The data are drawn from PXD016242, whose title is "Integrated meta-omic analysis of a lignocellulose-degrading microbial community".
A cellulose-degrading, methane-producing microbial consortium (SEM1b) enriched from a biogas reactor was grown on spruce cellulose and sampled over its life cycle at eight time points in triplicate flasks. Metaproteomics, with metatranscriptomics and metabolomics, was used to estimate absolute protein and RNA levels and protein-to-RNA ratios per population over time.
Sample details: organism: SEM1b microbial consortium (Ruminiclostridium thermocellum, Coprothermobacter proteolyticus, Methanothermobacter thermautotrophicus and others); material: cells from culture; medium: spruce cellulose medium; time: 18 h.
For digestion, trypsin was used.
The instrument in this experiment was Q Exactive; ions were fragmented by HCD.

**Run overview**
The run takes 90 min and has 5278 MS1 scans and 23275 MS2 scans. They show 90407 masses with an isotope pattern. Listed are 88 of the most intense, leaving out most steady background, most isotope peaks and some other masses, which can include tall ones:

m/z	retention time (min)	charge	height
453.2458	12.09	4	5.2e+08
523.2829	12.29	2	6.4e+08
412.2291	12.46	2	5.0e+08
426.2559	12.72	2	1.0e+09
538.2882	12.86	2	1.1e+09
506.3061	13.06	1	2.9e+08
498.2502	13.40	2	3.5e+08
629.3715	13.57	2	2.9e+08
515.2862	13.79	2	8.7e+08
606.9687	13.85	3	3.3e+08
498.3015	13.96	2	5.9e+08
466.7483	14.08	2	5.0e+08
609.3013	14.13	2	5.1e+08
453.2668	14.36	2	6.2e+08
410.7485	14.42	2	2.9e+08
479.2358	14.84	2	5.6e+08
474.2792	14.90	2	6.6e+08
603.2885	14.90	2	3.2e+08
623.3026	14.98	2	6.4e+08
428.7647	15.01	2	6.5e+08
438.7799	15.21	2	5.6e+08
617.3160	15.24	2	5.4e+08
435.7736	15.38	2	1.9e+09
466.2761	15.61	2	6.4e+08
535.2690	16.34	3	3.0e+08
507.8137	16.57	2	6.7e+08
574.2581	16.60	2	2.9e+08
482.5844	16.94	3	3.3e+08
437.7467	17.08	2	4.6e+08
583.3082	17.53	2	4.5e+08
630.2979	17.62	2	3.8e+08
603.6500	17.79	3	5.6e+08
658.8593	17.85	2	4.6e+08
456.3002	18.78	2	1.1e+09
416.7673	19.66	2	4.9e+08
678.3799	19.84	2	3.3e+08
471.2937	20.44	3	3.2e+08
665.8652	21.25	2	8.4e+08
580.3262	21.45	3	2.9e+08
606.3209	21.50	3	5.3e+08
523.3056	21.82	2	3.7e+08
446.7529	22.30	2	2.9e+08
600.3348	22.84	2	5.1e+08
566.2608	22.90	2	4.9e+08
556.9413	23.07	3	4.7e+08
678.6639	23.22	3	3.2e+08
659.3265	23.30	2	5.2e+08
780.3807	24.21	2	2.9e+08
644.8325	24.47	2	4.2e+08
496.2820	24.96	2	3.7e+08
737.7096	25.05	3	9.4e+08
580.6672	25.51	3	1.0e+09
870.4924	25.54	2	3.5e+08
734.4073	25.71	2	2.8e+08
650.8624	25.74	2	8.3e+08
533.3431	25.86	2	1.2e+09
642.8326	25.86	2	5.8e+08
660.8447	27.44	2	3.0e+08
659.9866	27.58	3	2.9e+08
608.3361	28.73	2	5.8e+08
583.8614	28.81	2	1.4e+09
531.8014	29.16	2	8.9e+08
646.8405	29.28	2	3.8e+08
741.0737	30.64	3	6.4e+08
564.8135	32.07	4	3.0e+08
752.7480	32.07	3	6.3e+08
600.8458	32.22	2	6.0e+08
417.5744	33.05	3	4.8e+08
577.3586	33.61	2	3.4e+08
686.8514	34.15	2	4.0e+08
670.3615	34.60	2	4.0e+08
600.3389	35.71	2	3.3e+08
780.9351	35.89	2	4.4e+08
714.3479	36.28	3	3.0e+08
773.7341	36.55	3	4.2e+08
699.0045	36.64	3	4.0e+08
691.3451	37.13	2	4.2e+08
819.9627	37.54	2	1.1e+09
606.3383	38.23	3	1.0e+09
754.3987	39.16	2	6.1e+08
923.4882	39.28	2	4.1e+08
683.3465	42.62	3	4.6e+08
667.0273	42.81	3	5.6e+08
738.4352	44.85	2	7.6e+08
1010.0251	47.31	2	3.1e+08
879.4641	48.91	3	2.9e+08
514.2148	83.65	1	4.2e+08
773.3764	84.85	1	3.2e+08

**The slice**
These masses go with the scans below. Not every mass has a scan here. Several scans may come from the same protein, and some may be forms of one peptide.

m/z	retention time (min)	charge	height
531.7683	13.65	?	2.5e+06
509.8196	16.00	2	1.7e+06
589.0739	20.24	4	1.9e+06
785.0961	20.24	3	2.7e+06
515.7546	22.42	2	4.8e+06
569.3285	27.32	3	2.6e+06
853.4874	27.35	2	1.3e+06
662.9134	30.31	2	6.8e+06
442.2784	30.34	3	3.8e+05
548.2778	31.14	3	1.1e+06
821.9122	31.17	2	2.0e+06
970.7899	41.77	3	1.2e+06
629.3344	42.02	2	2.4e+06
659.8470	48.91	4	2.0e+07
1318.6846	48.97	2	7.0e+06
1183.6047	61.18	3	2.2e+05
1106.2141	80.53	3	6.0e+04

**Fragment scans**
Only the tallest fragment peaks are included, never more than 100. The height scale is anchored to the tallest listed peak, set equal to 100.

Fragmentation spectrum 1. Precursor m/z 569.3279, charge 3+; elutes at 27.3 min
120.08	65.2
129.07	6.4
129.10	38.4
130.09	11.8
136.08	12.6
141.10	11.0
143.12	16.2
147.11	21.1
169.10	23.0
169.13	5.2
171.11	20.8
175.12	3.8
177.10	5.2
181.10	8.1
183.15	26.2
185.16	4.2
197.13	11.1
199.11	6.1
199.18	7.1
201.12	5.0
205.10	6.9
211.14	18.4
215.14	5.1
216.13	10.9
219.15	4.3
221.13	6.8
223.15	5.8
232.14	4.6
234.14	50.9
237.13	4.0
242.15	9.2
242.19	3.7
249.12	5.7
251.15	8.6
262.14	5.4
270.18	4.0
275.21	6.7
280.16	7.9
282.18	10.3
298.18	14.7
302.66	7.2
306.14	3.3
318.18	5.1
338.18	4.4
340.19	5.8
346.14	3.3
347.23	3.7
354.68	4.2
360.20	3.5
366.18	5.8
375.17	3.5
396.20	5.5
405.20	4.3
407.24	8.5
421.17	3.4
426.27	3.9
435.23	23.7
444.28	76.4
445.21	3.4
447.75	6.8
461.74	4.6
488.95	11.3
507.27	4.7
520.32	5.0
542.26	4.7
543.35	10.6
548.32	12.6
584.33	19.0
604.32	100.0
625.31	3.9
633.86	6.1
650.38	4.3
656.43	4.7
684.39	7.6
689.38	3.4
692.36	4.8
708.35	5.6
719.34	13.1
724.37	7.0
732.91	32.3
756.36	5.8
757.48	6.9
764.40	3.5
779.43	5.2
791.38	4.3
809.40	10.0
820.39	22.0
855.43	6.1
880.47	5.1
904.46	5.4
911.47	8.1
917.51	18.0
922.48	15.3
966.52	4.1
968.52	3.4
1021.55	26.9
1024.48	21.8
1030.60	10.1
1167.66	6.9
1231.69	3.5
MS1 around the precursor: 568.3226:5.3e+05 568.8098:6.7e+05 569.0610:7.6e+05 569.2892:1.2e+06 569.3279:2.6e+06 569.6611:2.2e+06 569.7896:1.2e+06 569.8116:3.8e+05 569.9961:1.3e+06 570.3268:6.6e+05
Candidate peptides:
  AGLPTVHIC(+57.02)TIVPISK (almost certain, 99%)
Ion assignments: b_2 (129.07), y_1-H2O (129.10), y_1-NH3 (130.09), y_1 (147.11), y_2-H2O (216.13), y_2 (234.14), b_3 (242.15), int PTV-H2O (280.16), int PTV (298.18), int TVH (338.18), y_3 (347.23), int IC(+57.02)T (375.17), y_4-H2O (426.27), int PTVH (435.23), y_4 (444.28), y_13+++ (488.95), y_5 (543.35), int PTVHI (548.32), y_10++ (584.33), y_11++ (633.86), y_6 (656.43), y_12++ (684.39), int PTVHIC(+57.02) (708.35), y_13++ (732.91), y_7 (757.48), y_8 (917.51), y_9 (1030.60), y_10 (1167.66)

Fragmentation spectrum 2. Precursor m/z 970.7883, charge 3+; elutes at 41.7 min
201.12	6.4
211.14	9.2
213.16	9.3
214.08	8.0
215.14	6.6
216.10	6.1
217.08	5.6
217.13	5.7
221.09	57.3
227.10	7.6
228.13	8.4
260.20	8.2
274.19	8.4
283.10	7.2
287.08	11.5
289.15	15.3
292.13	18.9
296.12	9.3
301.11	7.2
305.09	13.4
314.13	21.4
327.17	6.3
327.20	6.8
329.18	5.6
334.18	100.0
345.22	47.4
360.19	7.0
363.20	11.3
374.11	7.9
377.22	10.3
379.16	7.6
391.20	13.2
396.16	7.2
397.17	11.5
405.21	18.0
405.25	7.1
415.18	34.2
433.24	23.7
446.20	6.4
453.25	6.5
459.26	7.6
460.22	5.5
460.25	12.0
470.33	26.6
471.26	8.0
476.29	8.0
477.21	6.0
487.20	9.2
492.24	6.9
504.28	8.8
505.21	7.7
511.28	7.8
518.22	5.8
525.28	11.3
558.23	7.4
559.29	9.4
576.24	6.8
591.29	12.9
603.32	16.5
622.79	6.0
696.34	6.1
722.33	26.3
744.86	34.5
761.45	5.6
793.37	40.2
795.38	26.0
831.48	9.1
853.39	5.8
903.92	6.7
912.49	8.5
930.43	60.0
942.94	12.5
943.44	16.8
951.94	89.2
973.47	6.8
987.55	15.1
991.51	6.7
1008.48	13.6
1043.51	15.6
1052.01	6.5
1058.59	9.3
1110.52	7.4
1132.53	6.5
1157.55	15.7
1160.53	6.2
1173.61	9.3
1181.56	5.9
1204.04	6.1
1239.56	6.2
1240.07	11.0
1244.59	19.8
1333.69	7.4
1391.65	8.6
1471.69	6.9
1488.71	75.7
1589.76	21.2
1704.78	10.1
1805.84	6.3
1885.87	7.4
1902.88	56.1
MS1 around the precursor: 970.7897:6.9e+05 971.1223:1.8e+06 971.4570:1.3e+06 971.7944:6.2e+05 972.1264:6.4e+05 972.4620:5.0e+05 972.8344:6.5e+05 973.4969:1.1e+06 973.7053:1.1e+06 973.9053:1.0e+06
Candidate peptides:
  GYIVASGC(+57.02)SLPTDTPFSNIHAMMDAVR (almost certain, 99%)
Ion assignments: int SL (201.12), int LP (211.14), int IV (213.16), int ASG (216.10), int TD (217.08), b_2 (221.09), int NI (228.13), y_2 (274.19), int SGC(+57.02)-H2O (287.08), int PTD-H2O (296.12), int SGC(+57.02) (305.09), int PTD (314.13), b_3 (334.18), y_3 (345.22), a_4 (405.25), int PTDT (415.18), b_4 (433.24), int PFSN (446.20), y_4 (460.25), a_5 (476.29), b_5 (504.28), int PFSNI (559.29), y_5 (591.29), y_11++ (622.79), y_12++ (696.34), y_6 (722.33), y_13++ (744.86), y_7 (793.37), y_14++ (795.38), y_8 (930.43), y_17-H2O++ (942.94), y_17-NH3++ (943.44), y_17++ (951.94), b_10 (1008.48), y_9 (1043.51), y_19++ (1052.01), y_10 (1157.55), b_22++ (1160.53), y_22++ (1204.04), y_23++ (1239.56), y_23++ 13C (1240.07), y_11 (1244.59), y_12 (1391.65), y_13-NH3 (1471.69), y_13 (1488.71), y_14 (1589.76), y_15 (1704.78), y_16 (1805.84), y_17-NH3 (1885.87), y_17 (1902.88)

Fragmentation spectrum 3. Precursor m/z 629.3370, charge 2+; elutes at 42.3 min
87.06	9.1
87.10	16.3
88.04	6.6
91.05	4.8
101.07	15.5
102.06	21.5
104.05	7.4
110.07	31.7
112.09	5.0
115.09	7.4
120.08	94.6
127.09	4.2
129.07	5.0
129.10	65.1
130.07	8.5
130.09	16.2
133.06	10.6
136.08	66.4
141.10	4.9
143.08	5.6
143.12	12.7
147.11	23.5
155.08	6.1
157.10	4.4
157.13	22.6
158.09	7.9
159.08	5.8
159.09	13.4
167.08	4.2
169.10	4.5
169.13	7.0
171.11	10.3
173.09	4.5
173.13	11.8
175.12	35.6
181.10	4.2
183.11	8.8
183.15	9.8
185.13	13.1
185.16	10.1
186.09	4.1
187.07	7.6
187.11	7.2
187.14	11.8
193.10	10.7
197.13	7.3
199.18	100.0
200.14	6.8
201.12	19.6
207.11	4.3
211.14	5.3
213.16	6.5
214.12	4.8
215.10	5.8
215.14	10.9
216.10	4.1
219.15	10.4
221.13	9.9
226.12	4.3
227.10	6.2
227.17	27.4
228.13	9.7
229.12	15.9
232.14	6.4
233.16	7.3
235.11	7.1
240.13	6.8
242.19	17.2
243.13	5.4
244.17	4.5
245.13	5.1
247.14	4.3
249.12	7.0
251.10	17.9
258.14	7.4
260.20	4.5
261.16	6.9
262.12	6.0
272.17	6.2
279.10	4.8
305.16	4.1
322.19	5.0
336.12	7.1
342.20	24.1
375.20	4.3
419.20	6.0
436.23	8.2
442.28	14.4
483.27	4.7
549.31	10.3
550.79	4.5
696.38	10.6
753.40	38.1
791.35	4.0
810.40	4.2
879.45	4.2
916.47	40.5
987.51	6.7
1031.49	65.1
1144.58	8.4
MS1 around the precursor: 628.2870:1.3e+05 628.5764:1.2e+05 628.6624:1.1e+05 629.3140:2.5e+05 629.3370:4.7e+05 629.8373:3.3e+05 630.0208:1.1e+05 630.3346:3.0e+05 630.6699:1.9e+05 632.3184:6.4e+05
Candidate peptides:
  LLDYGFLNFR (almost certain, 99%)
Ion assignments: imm. N (87.06), imm. D (88.04), imm. R-NH3 (112.09), imm. F (120.08), imm. Y (136.08), y_1-NH3 (158.09), y_1 (175.12), a_2 (199.18), int LN-CO (200.14), int LD-CO (201.12), b_2 (227.17), int LN (228.13), int LD (229.12), int FL-CO (233.16), int DY-CO (251.10), int FL (261.16), int NF (262.12), int DY (279.10), y_2-NH3 (305.16), y_2 (322.19), int DYG (336.12), b_3 (342.20), int FLN (375.20), y_3-NH3 (419.20), y_3 (436.23), y_4 (549.31), y_5 (696.38), y_6 (753.40), y_7 (916.47), y_8 (1031.49), y_9 (1144.58)

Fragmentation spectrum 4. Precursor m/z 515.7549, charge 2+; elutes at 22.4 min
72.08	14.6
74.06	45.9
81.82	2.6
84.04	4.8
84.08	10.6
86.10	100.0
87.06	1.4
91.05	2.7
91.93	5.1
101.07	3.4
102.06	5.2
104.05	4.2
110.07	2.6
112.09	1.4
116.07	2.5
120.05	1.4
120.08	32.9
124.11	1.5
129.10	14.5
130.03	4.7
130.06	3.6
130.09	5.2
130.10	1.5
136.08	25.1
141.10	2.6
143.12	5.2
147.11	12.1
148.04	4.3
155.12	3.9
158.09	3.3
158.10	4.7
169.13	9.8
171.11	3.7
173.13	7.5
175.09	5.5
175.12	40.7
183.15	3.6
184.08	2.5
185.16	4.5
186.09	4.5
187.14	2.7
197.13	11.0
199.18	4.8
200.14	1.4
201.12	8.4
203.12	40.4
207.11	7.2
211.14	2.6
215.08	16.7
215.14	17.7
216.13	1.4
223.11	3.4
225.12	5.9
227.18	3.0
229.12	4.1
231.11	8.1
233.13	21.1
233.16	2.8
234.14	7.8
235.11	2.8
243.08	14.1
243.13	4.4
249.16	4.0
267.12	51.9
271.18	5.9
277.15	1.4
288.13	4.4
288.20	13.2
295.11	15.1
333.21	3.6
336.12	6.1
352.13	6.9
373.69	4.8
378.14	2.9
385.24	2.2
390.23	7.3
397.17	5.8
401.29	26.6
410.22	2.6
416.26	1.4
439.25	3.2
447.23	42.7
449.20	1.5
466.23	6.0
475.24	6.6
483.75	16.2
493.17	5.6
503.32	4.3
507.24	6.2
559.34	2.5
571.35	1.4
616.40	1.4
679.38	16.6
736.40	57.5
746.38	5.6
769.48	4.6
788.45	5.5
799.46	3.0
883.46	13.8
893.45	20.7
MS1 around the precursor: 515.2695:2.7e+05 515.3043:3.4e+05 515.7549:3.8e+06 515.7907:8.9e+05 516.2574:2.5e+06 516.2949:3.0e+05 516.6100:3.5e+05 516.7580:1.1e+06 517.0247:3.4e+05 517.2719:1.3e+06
Candidate peptides:
  M(+15.99)FGYDIIR (almost certain, 99%)
Ion assignments: imm. L/I (86.10), imm. M (104.05), imm. R-NH3 (112.09), a_1 (120.05), imm. F (120.08), imm. Y (136.08), y_1-NH3 (158.09), y_1 (175.12), int II-CO (199.18), int DI-CO (201.12), int II (227.18), int DI (229.12), b_2-CH4SO (231.11), a_2 (267.12), y_2-NH3 (271.18), b_3-CH4SO (288.13), y_2 (288.20), b_2 (295.11), int GYD (336.12), b_3 (352.13), y_3 (401.29), int GYDI (449.20), parent-CH4SO++ (483.75), parent-NH3++ (507.24), y_5 (679.38), y_6 (736.40), y_7 (883.46)
Probably co-isolated: ELGDIIGVSK, 2+, precursor 515.79. Ions: y_1 (147.11), y_2 (234.14), b_2 (243.13), y_3 (333.21), y_4 (390.23), y_5 (503.32), y_6 (616.40), y_8 (788.45)

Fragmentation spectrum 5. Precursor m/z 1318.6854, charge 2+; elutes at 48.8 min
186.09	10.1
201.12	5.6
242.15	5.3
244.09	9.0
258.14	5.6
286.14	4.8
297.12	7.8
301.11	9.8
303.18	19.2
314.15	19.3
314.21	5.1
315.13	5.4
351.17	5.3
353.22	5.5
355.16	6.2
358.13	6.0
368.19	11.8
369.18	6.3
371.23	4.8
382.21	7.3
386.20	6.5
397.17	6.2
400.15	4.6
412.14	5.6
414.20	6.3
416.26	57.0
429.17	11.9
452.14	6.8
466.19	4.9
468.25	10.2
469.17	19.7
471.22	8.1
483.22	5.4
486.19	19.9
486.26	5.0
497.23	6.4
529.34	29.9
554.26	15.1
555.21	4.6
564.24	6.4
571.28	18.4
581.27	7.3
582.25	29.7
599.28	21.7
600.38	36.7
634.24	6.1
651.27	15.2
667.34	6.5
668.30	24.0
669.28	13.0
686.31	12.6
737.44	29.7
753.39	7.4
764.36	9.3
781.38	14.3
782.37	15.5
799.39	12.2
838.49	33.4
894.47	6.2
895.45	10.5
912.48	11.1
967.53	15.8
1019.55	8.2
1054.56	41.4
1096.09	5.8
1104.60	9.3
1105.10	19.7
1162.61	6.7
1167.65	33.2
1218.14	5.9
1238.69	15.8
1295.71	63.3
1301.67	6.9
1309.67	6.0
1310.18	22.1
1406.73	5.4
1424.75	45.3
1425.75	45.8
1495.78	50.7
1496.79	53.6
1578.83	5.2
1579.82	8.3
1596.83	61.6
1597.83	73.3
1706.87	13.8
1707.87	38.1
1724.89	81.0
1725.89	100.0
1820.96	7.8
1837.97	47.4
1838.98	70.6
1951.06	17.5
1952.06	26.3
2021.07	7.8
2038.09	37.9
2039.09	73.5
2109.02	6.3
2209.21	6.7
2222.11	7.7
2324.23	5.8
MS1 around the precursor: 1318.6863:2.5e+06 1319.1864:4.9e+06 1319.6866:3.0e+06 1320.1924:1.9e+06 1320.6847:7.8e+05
Candidate peptides:
  NAQDGISLIQTAEGALSETHAILQR (more likely than not, 75%)
  other (less likely, 25%)
Ion assignments: b_2 (186.09), int IS (201.12), int IQ (242.15), int QD (244.09), int GIS (258.14), b_3-NH3 (297.12), int QDG (301.11), y_2 (303.18), b_3 (314.15), int ISL (314.21), int AQD (315.13), int GISL (371.23), b_4-NH3 (412.14), int QDGI (414.20), y_3 (416.26), b_4 (429.17), b_5-NH3 (469.17), b_5 (486.19), y_4 (529.34), a_6 (571.28), b_6-H2O (581.27), b_6-NH3 (582.25), b_6 (599.28), y_5 (600.38), b_7-H2O (668.30), b_7-NH3 (669.28), b_7 (686.31), y_6 (737.44), b_8-H2O (781.38), b_8-NH3 (782.37), b_8 (799.39), y_7 (838.49), b_9-H2O (894.47), b_9-NH3 (895.45), b_9 (912.48), y_8 (967.53), y_19++ (1019.55), y_9 (1054.56), y_21-NH3++ (1096.09), y_21++ (1104.60), y_21++ 13C (1105.10), y_10 (1167.65), y_11 (1238.69), y_12 (1295.71), parent-H2O++ (1309.67), parent-NH3++ (1310.18), y_13-H2O (1406.73), y_13 (1424.75), y_13 13C (1425.75), y_14 (1495.78), y_14 13C (1496.79), y_15-H2O (1578.83), y_15-NH3 (1579.82), y_15 (1596.83), y_15 13C (1597.83), y_16-H2O (1706.87), y_16-NH3 (1707.87), y_16 (1724.89), y_16 13C (1725.89), y_17-NH3 (1820.96), y_17 (1837.97), y_17 13C (1838.98), y_18 (1951.06), y_18 13C (1952.06), y_19-NH3 (2021.07), y_19 (2038.09), y_19 13C (2039.09)

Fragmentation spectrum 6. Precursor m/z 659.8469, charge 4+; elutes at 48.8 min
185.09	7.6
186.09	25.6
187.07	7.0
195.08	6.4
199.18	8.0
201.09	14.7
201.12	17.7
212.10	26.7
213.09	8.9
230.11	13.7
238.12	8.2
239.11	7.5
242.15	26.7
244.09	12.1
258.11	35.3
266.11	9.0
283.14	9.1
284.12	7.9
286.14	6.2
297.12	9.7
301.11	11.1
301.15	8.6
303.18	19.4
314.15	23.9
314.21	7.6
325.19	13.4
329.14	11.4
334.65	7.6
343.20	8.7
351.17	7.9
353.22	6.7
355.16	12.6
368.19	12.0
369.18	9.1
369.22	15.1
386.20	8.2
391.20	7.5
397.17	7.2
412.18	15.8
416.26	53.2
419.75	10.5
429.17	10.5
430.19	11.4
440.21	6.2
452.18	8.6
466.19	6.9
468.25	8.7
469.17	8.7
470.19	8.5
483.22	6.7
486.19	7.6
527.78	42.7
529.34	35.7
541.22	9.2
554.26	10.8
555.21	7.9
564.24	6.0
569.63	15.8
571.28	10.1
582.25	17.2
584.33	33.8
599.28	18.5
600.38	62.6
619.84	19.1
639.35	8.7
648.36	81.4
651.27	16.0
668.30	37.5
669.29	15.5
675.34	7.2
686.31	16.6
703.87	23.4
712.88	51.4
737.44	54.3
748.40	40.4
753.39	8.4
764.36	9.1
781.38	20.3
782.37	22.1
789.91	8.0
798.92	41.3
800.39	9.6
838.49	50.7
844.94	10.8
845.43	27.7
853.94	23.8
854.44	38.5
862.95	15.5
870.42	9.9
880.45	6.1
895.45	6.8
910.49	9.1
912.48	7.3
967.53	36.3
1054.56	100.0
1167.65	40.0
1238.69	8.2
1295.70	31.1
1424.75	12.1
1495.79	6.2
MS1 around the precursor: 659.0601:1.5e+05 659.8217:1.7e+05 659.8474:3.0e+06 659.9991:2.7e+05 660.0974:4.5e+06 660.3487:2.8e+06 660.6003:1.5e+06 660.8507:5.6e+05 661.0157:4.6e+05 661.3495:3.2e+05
Candidate peptides:
  NAQDGISLIQTAEGALSETHAILQR (more likely than not, 75%)
  other (less likely, 25%)
Ion assignments: b_2 (186.09), int EG (187.07), int AE (201.09), int IS (201.12), int QT-H2O (212.10), int QT (230.11), int TH (239.11), int IQ (242.15), int QD (244.09), int AEG (258.11), int QTA-H2O (283.14), int DGI (286.14), b_3-NH3 (297.12), int QDG (301.11), int QTA (301.15), y_2 (303.18), b_3 (314.15), int ISL (314.21), int IQT-H2O (325.19), int AEGA (329.14), int IQT (343.20), y_6++ (369.22), y_3 (416.26), y_7++ (419.75), b_4 (429.17), int QTAE (430.19), b_5-NH3 (469.17), b_5 (486.19), y_9++ (527.78), y_4 (529.34), a_6 (571.28), b_6-NH3 (582.25), y_10++ (584.33), b_6 (599.28), y_5 (600.38), y_11++ (619.84), y_12-H2O++ (639.35), y_12++ (648.36), b_7-H2O (668.30), b_7 (686.31), y_13-H2O++ (703.87), y_13++ (712.88), y_6 (737.44), y_14++ (748.40), b_8-H2O (781.38), b_8-NH3 (782.37), y_15-H2O++ (789.91), y_15++ (798.92), y_7 (838.49), y_16-H2O++ (853.94), y_16-NH3++ (854.44), y_16++ (862.95), b_9-NH3 (895.45), y_17-H2O++ (910.49), b_9 (912.48), y_8 (967.53), y_9 (1054.56), y_10 (1167.65), y_11 (1238.69), y_12 (1295.70), y_13 (1424.75), y_14 (1495.79)

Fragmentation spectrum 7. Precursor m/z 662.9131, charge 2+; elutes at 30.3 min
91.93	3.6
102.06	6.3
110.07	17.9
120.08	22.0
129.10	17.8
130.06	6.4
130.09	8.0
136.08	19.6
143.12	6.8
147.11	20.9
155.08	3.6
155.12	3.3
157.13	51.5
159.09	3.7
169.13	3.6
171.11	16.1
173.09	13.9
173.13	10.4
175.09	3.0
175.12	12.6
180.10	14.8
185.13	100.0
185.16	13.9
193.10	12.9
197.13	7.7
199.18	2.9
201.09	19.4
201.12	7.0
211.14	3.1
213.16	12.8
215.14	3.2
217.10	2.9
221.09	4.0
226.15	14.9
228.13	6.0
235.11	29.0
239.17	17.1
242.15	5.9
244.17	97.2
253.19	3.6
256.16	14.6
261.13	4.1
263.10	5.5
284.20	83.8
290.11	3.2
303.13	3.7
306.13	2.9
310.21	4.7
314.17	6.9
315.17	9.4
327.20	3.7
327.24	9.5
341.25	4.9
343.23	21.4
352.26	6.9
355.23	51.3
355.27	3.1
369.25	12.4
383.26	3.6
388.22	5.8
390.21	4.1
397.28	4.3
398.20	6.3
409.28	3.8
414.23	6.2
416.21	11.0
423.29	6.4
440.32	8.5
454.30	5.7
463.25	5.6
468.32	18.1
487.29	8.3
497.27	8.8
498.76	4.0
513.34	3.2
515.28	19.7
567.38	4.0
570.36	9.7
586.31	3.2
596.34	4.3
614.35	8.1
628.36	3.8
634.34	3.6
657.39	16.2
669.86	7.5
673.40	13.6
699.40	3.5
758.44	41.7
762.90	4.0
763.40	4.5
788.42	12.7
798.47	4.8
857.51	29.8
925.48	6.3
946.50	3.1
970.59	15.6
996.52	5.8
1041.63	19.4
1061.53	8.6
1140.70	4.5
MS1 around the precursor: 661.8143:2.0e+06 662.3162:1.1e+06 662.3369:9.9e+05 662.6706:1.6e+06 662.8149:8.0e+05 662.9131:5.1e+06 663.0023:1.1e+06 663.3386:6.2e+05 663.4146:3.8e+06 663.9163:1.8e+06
Candidate peptides:
  ALVALVTSGGIVPK (almost certain, 99%)
Ion assignments: y_1-H2O (129.10), y_1-NH3 (130.09), int VA-CO (143.12), y_1 (147.11), a_2 (157.13), int VP-CO (169.13), int VA (171.11), int VT-CO (173.13), b_2 (185.13), int LV-CO (185.16), int VP (197.13), int VT (201.12), int LV (213.16), y_2-H2O (226.15), int GGI (228.13), y_2 (244.17), b_3 (284.20), int TSGG (303.13), int IVP (310.21), int SGGI (315.17), int GGIV (327.20), a_4 (327.24), y_3 (343.23), b_4 (355.23), int VALV (383.26), int LVAL (397.28), a_5 (440.32), b_5 (468.32), y_5 (513.34), b_6 (567.38), y_6 (570.36), y_7 (657.39), y_8 (758.44), y_9 (857.51), y_10 (970.59), y_11 (1041.63), y_12 (1140.70)

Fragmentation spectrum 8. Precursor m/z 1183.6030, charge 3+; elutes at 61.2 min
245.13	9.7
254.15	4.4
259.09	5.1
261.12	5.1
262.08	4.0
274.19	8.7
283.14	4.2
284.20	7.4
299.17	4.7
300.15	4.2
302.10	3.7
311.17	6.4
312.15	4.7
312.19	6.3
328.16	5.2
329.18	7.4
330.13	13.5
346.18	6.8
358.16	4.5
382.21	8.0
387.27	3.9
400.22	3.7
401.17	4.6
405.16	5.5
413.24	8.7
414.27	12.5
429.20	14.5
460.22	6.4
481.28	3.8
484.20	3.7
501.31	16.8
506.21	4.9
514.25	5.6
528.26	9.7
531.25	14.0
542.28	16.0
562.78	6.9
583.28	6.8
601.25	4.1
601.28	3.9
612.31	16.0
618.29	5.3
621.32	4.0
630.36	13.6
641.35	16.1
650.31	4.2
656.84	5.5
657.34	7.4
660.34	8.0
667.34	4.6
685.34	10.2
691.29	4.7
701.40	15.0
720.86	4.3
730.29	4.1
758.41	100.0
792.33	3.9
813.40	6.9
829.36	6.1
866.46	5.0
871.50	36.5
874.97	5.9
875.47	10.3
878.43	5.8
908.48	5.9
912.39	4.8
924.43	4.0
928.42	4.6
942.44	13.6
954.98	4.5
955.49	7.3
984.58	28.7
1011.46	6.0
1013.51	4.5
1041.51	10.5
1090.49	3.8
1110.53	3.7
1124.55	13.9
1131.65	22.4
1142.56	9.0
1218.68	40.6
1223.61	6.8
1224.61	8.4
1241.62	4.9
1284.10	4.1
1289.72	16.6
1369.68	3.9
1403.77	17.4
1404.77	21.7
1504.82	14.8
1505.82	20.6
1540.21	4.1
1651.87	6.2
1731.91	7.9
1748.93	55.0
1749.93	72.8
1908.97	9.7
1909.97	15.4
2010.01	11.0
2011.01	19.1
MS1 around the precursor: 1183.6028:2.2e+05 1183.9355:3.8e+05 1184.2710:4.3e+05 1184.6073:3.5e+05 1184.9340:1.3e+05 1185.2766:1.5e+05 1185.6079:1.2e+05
Candidate peptides:
  IVAEEVGDEVTVAGAVTC(+57.02)PFTNASFLIGAENLVR (almost certain, 99%)
Ion assignments: int PF (245.13), int EE (259.09), int TC(+57.02) (262.08), y_2 (274.19), b_3 (284.20), int VAGA (299.17), int VAE (300.15), int GDE (302.10), int PFT-H2O (328.16), int TVAG (329.18), int AEE (330.13), int PFT (346.18), int EEV (358.16), y_3 (387.27), int EVGD (401.17), int C(+57.02)PF (405.16), b_4 (413.24), int VAEE (429.20), int PFTN (460.22), y_4 (501.31), int TC(+57.02)PF (506.21), int PFTNA (531.25), b_5 (542.28), int PFTNAS (618.29), y_5 (630.36), b_6 (641.35), y_6 (701.40), y_7 (758.41), b_8 (813.40), y_16-NH3++ (866.46), y_8 (871.50), y_16++ (874.97), y_16++ 13C (875.47), b_9-H2O (924.43), b_9 (942.44), y_17++ (954.98), y_17++ 13C (955.49), y_9 (984.58), a_10 (1013.51), b_10 (1041.51), b_11-H2O (1124.55), y_10 (1131.65), b_11 (1142.56), y_11 (1218.68), b_12-H2O (1223.61), b_12-H2O 13C (1224.61), b_12 (1241.62), y_12 (1289.72), b_14 (1369.68), y_13 (1403.77), y_13 13C (1404.77), y_14 (1504.82), y_14 13C (1505.82), y_15 (1651.87), y_16-NH3 (1731.91), y_16 (1748.93), y_16 13C (1749.93), y_17 (1908.97), y_17 13C (1909.97), y_18 (2010.01), y_18 13C (2011.01)

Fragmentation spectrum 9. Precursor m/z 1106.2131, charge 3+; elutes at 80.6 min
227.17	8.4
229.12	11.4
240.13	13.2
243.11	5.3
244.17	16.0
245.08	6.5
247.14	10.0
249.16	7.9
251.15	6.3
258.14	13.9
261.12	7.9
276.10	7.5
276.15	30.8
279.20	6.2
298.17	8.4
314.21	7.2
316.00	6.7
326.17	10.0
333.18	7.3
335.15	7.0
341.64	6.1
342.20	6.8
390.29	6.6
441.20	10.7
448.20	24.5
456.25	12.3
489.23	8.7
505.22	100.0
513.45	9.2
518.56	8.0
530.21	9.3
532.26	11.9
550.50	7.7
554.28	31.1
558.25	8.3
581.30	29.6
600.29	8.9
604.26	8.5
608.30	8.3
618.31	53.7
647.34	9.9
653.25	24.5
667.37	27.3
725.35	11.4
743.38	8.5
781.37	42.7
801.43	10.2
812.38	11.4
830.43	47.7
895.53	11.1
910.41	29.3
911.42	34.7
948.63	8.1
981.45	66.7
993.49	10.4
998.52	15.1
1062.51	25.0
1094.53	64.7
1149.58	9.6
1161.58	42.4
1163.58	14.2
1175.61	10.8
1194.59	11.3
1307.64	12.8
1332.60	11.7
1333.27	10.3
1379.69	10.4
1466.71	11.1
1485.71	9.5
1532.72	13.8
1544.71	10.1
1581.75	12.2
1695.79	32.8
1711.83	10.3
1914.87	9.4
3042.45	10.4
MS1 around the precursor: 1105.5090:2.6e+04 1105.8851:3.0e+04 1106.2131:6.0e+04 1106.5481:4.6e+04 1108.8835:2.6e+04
Candidate peptides:
  YPVEDLIYSVLLGSAN(+0.98)DSANVLAEYIGGDEK with an M+1 precursor (more likely than not, 70%)
  YPVEDLIYSVLLGSANDSAN(+0.98)VLAEYIGGDEK with an M+1 precursor (less likely, 15%)
  other (less likely, 15%)
Ion assignments, taking the likeliest candidate: int LI (227.17), int VE (229.12), b_2-H2O (243.11), int ED (245.08), y_2-H2O (258.14), b_2 (261.12), y_2 (276.15), int PVE (326.17), int DLI (342.20), int PVED (441.20), y_4 (448.20), b_4 (489.23), y_5 (505.22), int PVEDL (554.28), y_6-H2O (600.29), b_5 (604.26), y_6 (618.31), int PVEDLI (667.37), y_7 (781.37), b_7 (830.43), y_8 (910.41), y_8 13C (911.42), y_9 (981.45), b_8 (993.49), b_9-H2O (1062.51), y_10 (1094.53), b_10-H2O (1161.58), y_12 (1307.64)

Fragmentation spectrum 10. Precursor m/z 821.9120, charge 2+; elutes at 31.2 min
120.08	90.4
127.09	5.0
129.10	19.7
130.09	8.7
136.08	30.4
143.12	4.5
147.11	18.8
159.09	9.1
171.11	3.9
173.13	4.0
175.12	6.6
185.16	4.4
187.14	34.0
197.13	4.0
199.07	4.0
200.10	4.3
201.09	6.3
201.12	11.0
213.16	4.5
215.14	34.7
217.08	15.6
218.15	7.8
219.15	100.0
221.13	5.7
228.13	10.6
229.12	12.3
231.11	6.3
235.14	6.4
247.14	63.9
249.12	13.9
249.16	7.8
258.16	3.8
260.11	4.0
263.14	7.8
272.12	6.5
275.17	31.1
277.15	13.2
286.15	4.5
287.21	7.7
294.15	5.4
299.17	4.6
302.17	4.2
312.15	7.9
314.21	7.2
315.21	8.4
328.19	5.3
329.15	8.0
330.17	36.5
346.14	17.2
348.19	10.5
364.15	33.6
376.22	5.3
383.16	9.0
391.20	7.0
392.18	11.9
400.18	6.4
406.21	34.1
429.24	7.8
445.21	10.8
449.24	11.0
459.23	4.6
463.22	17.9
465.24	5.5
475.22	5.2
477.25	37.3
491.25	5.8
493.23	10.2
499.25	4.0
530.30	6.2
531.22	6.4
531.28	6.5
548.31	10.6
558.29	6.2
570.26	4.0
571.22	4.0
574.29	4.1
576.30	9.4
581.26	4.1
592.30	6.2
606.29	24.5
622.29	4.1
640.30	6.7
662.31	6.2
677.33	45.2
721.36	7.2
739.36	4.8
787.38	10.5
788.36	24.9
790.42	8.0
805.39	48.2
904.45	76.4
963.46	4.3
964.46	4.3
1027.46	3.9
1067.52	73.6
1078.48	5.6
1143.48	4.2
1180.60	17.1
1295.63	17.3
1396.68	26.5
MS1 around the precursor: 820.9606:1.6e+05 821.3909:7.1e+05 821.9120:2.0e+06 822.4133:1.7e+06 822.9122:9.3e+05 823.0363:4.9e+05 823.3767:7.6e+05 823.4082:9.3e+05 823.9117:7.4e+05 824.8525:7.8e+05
Candidate peptides:
  VFTDLYVQAEAMGAK (almost certain, 99%)
Ion assignments: imm. F (120.08), y_1-H2O (129.10), y_1-NH3 (130.09), imm. Y (136.08), y_1 (147.11), int TD-H2O (199.07), int QA (200.10), int AE (201.09), y_2-NH3 (201.12), int TD (217.08), y_2 (218.15), a_2 (219.15), int FT-CO (221.13), int VQ (228.13), int DL (229.12), int FT-H2O (231.11), int YV-CO (235.14), b_2 (247.14), int FT (249.12), int LY-CO (249.16), int AMG (260.11), int YV (263.14), int AEA (272.12), y_3 (275.17), int LY (277.15), int VQA (299.17), int QAE (329.15), y_7-H2O++ (330.17), int FTD-H2O (346.14), b_3 (348.19), int FTD (364.15), int LYV (376.22), int YVQ (391.20), int DLY (392.18), int QAEA (400.18), y_4 (406.21), b_4-H2O (445.21), b_4 (463.22), y_5 (477.25), int DLYV (491.25), int TDLY (493.23), a_5 (548.31), b_5-H2O (558.29), b_5 (576.30), y_6 (606.29), y_7 (677.33), b_6-H2O (721.36), b_6 (739.36), y_8-H2O (787.38), y_8-NH3 (788.36), y_8 (805.39), y_9 (904.45), y_10 (1067.52), y_11 (1180.60), y_12 (1295.63), y_13 (1396.68)

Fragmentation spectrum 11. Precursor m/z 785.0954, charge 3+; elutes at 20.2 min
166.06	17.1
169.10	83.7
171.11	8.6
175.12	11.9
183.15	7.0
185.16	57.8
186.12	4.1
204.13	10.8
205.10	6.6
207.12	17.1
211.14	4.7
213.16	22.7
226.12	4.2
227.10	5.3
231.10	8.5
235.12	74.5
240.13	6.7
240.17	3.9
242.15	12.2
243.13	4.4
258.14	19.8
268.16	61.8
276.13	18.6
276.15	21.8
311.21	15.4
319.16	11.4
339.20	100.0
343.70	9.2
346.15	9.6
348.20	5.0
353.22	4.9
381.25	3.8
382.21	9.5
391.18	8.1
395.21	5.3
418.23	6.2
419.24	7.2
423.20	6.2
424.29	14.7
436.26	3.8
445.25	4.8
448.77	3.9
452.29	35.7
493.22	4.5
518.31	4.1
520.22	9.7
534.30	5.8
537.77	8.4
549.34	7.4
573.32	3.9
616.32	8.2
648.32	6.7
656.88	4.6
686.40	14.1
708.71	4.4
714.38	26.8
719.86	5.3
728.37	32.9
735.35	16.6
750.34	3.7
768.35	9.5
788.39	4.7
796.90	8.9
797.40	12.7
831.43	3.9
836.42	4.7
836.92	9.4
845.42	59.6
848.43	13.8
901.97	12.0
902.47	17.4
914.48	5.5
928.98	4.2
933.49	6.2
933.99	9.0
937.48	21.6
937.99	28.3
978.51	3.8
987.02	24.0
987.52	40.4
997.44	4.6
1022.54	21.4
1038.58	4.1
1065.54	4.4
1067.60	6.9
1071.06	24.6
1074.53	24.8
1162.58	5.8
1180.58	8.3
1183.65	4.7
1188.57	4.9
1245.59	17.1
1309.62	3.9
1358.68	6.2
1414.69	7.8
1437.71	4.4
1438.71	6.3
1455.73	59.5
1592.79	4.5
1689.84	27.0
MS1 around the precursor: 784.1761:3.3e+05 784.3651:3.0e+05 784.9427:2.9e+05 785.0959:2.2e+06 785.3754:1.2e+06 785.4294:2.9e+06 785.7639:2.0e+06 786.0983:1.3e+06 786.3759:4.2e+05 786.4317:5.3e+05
Candidate peptides:
  IVPAVAIPHPLGNPELSKEDEK (almost certain, 99%)
Ion assignments: a_2 (185.16), b_2 (213.16), int AVA (242.15), y_2-H2O (258.14), int VPA (268.16), y_2 (276.15), int PAVA (339.20), int IPH (348.20), b_4 (381.25), int PLGN (382.21), y_3 (391.18), int AIPH (419.24), int IPHP (445.25), int PAVAI (452.29), y_4 (520.22), y_9++ (537.77), int PAVAIP (549.34), int PHPLGN (616.32), y_5 (648.32), y_20+++ (714.38), y_13-NH3++ (719.86), y_13++ (728.37), y_6 (735.35), y_14-NH3++ (788.39), y_14++ (796.90), y_14++ 13C (797.40), y_15-H2O++ (836.42), y_15-NH3++ (836.92), y_15++ (845.42), y_7 (848.43), y_16++ (901.97), y_16++ 13C (902.47), y_17-NH3++ (928.98), y_17++ (937.48), y_17++ 13C (937.99), y_18-NH3++ (978.51), y_18++ (987.02), y_18++ 13C (987.52), y_19++ (1022.54), y_20++ (1071.06), y_9 (1074.53), y_10 (1188.57), y_11 (1245.59), y_12 (1358.68), y_13-H2O (1437.71), y_13-NH3 (1438.71), y_13 (1455.73), y_14 (1592.79), y_15 (1689.84)

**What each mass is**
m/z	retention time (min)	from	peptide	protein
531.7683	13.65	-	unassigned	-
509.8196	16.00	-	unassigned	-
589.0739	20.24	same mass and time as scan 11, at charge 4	IVPAVAIPHPLGNPELSKEDEK	Glycine reductase complex component B subunit gamma (Selenoprotein PB gamma) (B5Y746)
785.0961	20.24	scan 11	IVPAVAIPHPLGNPELSKEDEK	Glycine reductase complex component B subunit gamma (Selenoprotein PB gamma) (B5Y746)
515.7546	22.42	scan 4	M(+15.99)FGYDIIR	Methyltransferase MtaA/CmuA family (A3DJ55)
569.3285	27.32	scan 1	AGLPTVHIC(+57.02)TIVPISK	Glycine reductase complex component B subunit gamma (Selenoprotein PB gamma) (B5Y746)
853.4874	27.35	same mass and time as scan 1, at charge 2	AGLPTVHIC(+57.02)TIVPISK	Glycine reductase complex component B subunit gamma (Selenoprotein PB gamma) (B5Y746)
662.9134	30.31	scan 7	ALVALVTSGGIVPK	Glycine reductase complex component B subunit gamma (Selenoprotein PB gamma) (B5Y746)
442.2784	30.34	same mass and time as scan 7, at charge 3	ALVALVTSGGIVPK	Glycine reductase complex component B subunit gamma (Selenoprotein PB gamma) (B5Y746)
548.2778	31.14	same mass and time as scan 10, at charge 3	VFTDLYVQAEAMGAK	Methyltransferase MtaA/CmuA family (A3DJ55)
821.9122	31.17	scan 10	VFTDLYVQAEAMGAK	Methyltransferase MtaA/CmuA family (A3DJ55)
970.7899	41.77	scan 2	GYIVASGC(+57.02)SLPTDTPFSNIHAMMDAVR	Methyltransferase MtaA/CmuA family (A3DJ55)
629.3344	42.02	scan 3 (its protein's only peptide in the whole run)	LLDYGFLNFR	serine-type D-Ala-D-Ala carboxypeptidase (A3DEM4) (rests on one peptide)
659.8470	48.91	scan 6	NAQDGISLIQTAEGALSETHAILQR (uncertain)	-
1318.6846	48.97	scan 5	NAQDGISLIQTAEGALSETHAILQR (uncertain)	-
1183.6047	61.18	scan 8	IVAEEVGDEVTVAGAVTC(+57.02)PFTNASFLIGAENLVR	Methyltransferase MtaA/CmuA family (A3DJ55)
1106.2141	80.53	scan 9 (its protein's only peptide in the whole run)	YPVEDLIYSVLLGSAN(+0.98)DSANVLAEYIGGDEK with an M+1 precursor (uncertain)	serine-type D-Ala-D-Ala carboxypeptidase (A3DEM4) (rests on one peptide)

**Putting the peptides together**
- Scans 1, 7 and 11: 3 peptides of Glycine reductase complex component B subunit gamma (Selenoprotein PB gamma) (COPRO5265_0224, B5Y746, Coprothermobacter proteolyticus). These scans cover residues 226-239, 365-380 and 387-408 of its 435 residues.
- Scans 2, 4, 8 and 10: 4 peptides of Methyltransferase MtaA/CmuA family (Cthe_2785, A3DJ55, Acetivibrio thermocellus). These scans cover residues 62-84, 129-162 and 314-340 of its 372 residues.
- Scans 3 and 9: 2 peptides of serine-type D-Ala-D-Ala carboxypeptidase (Cthe_1171, A3DEM4, Acetivibrio thermocellus). These scans cover residues 108-138 and 266-275 of its 415 residues.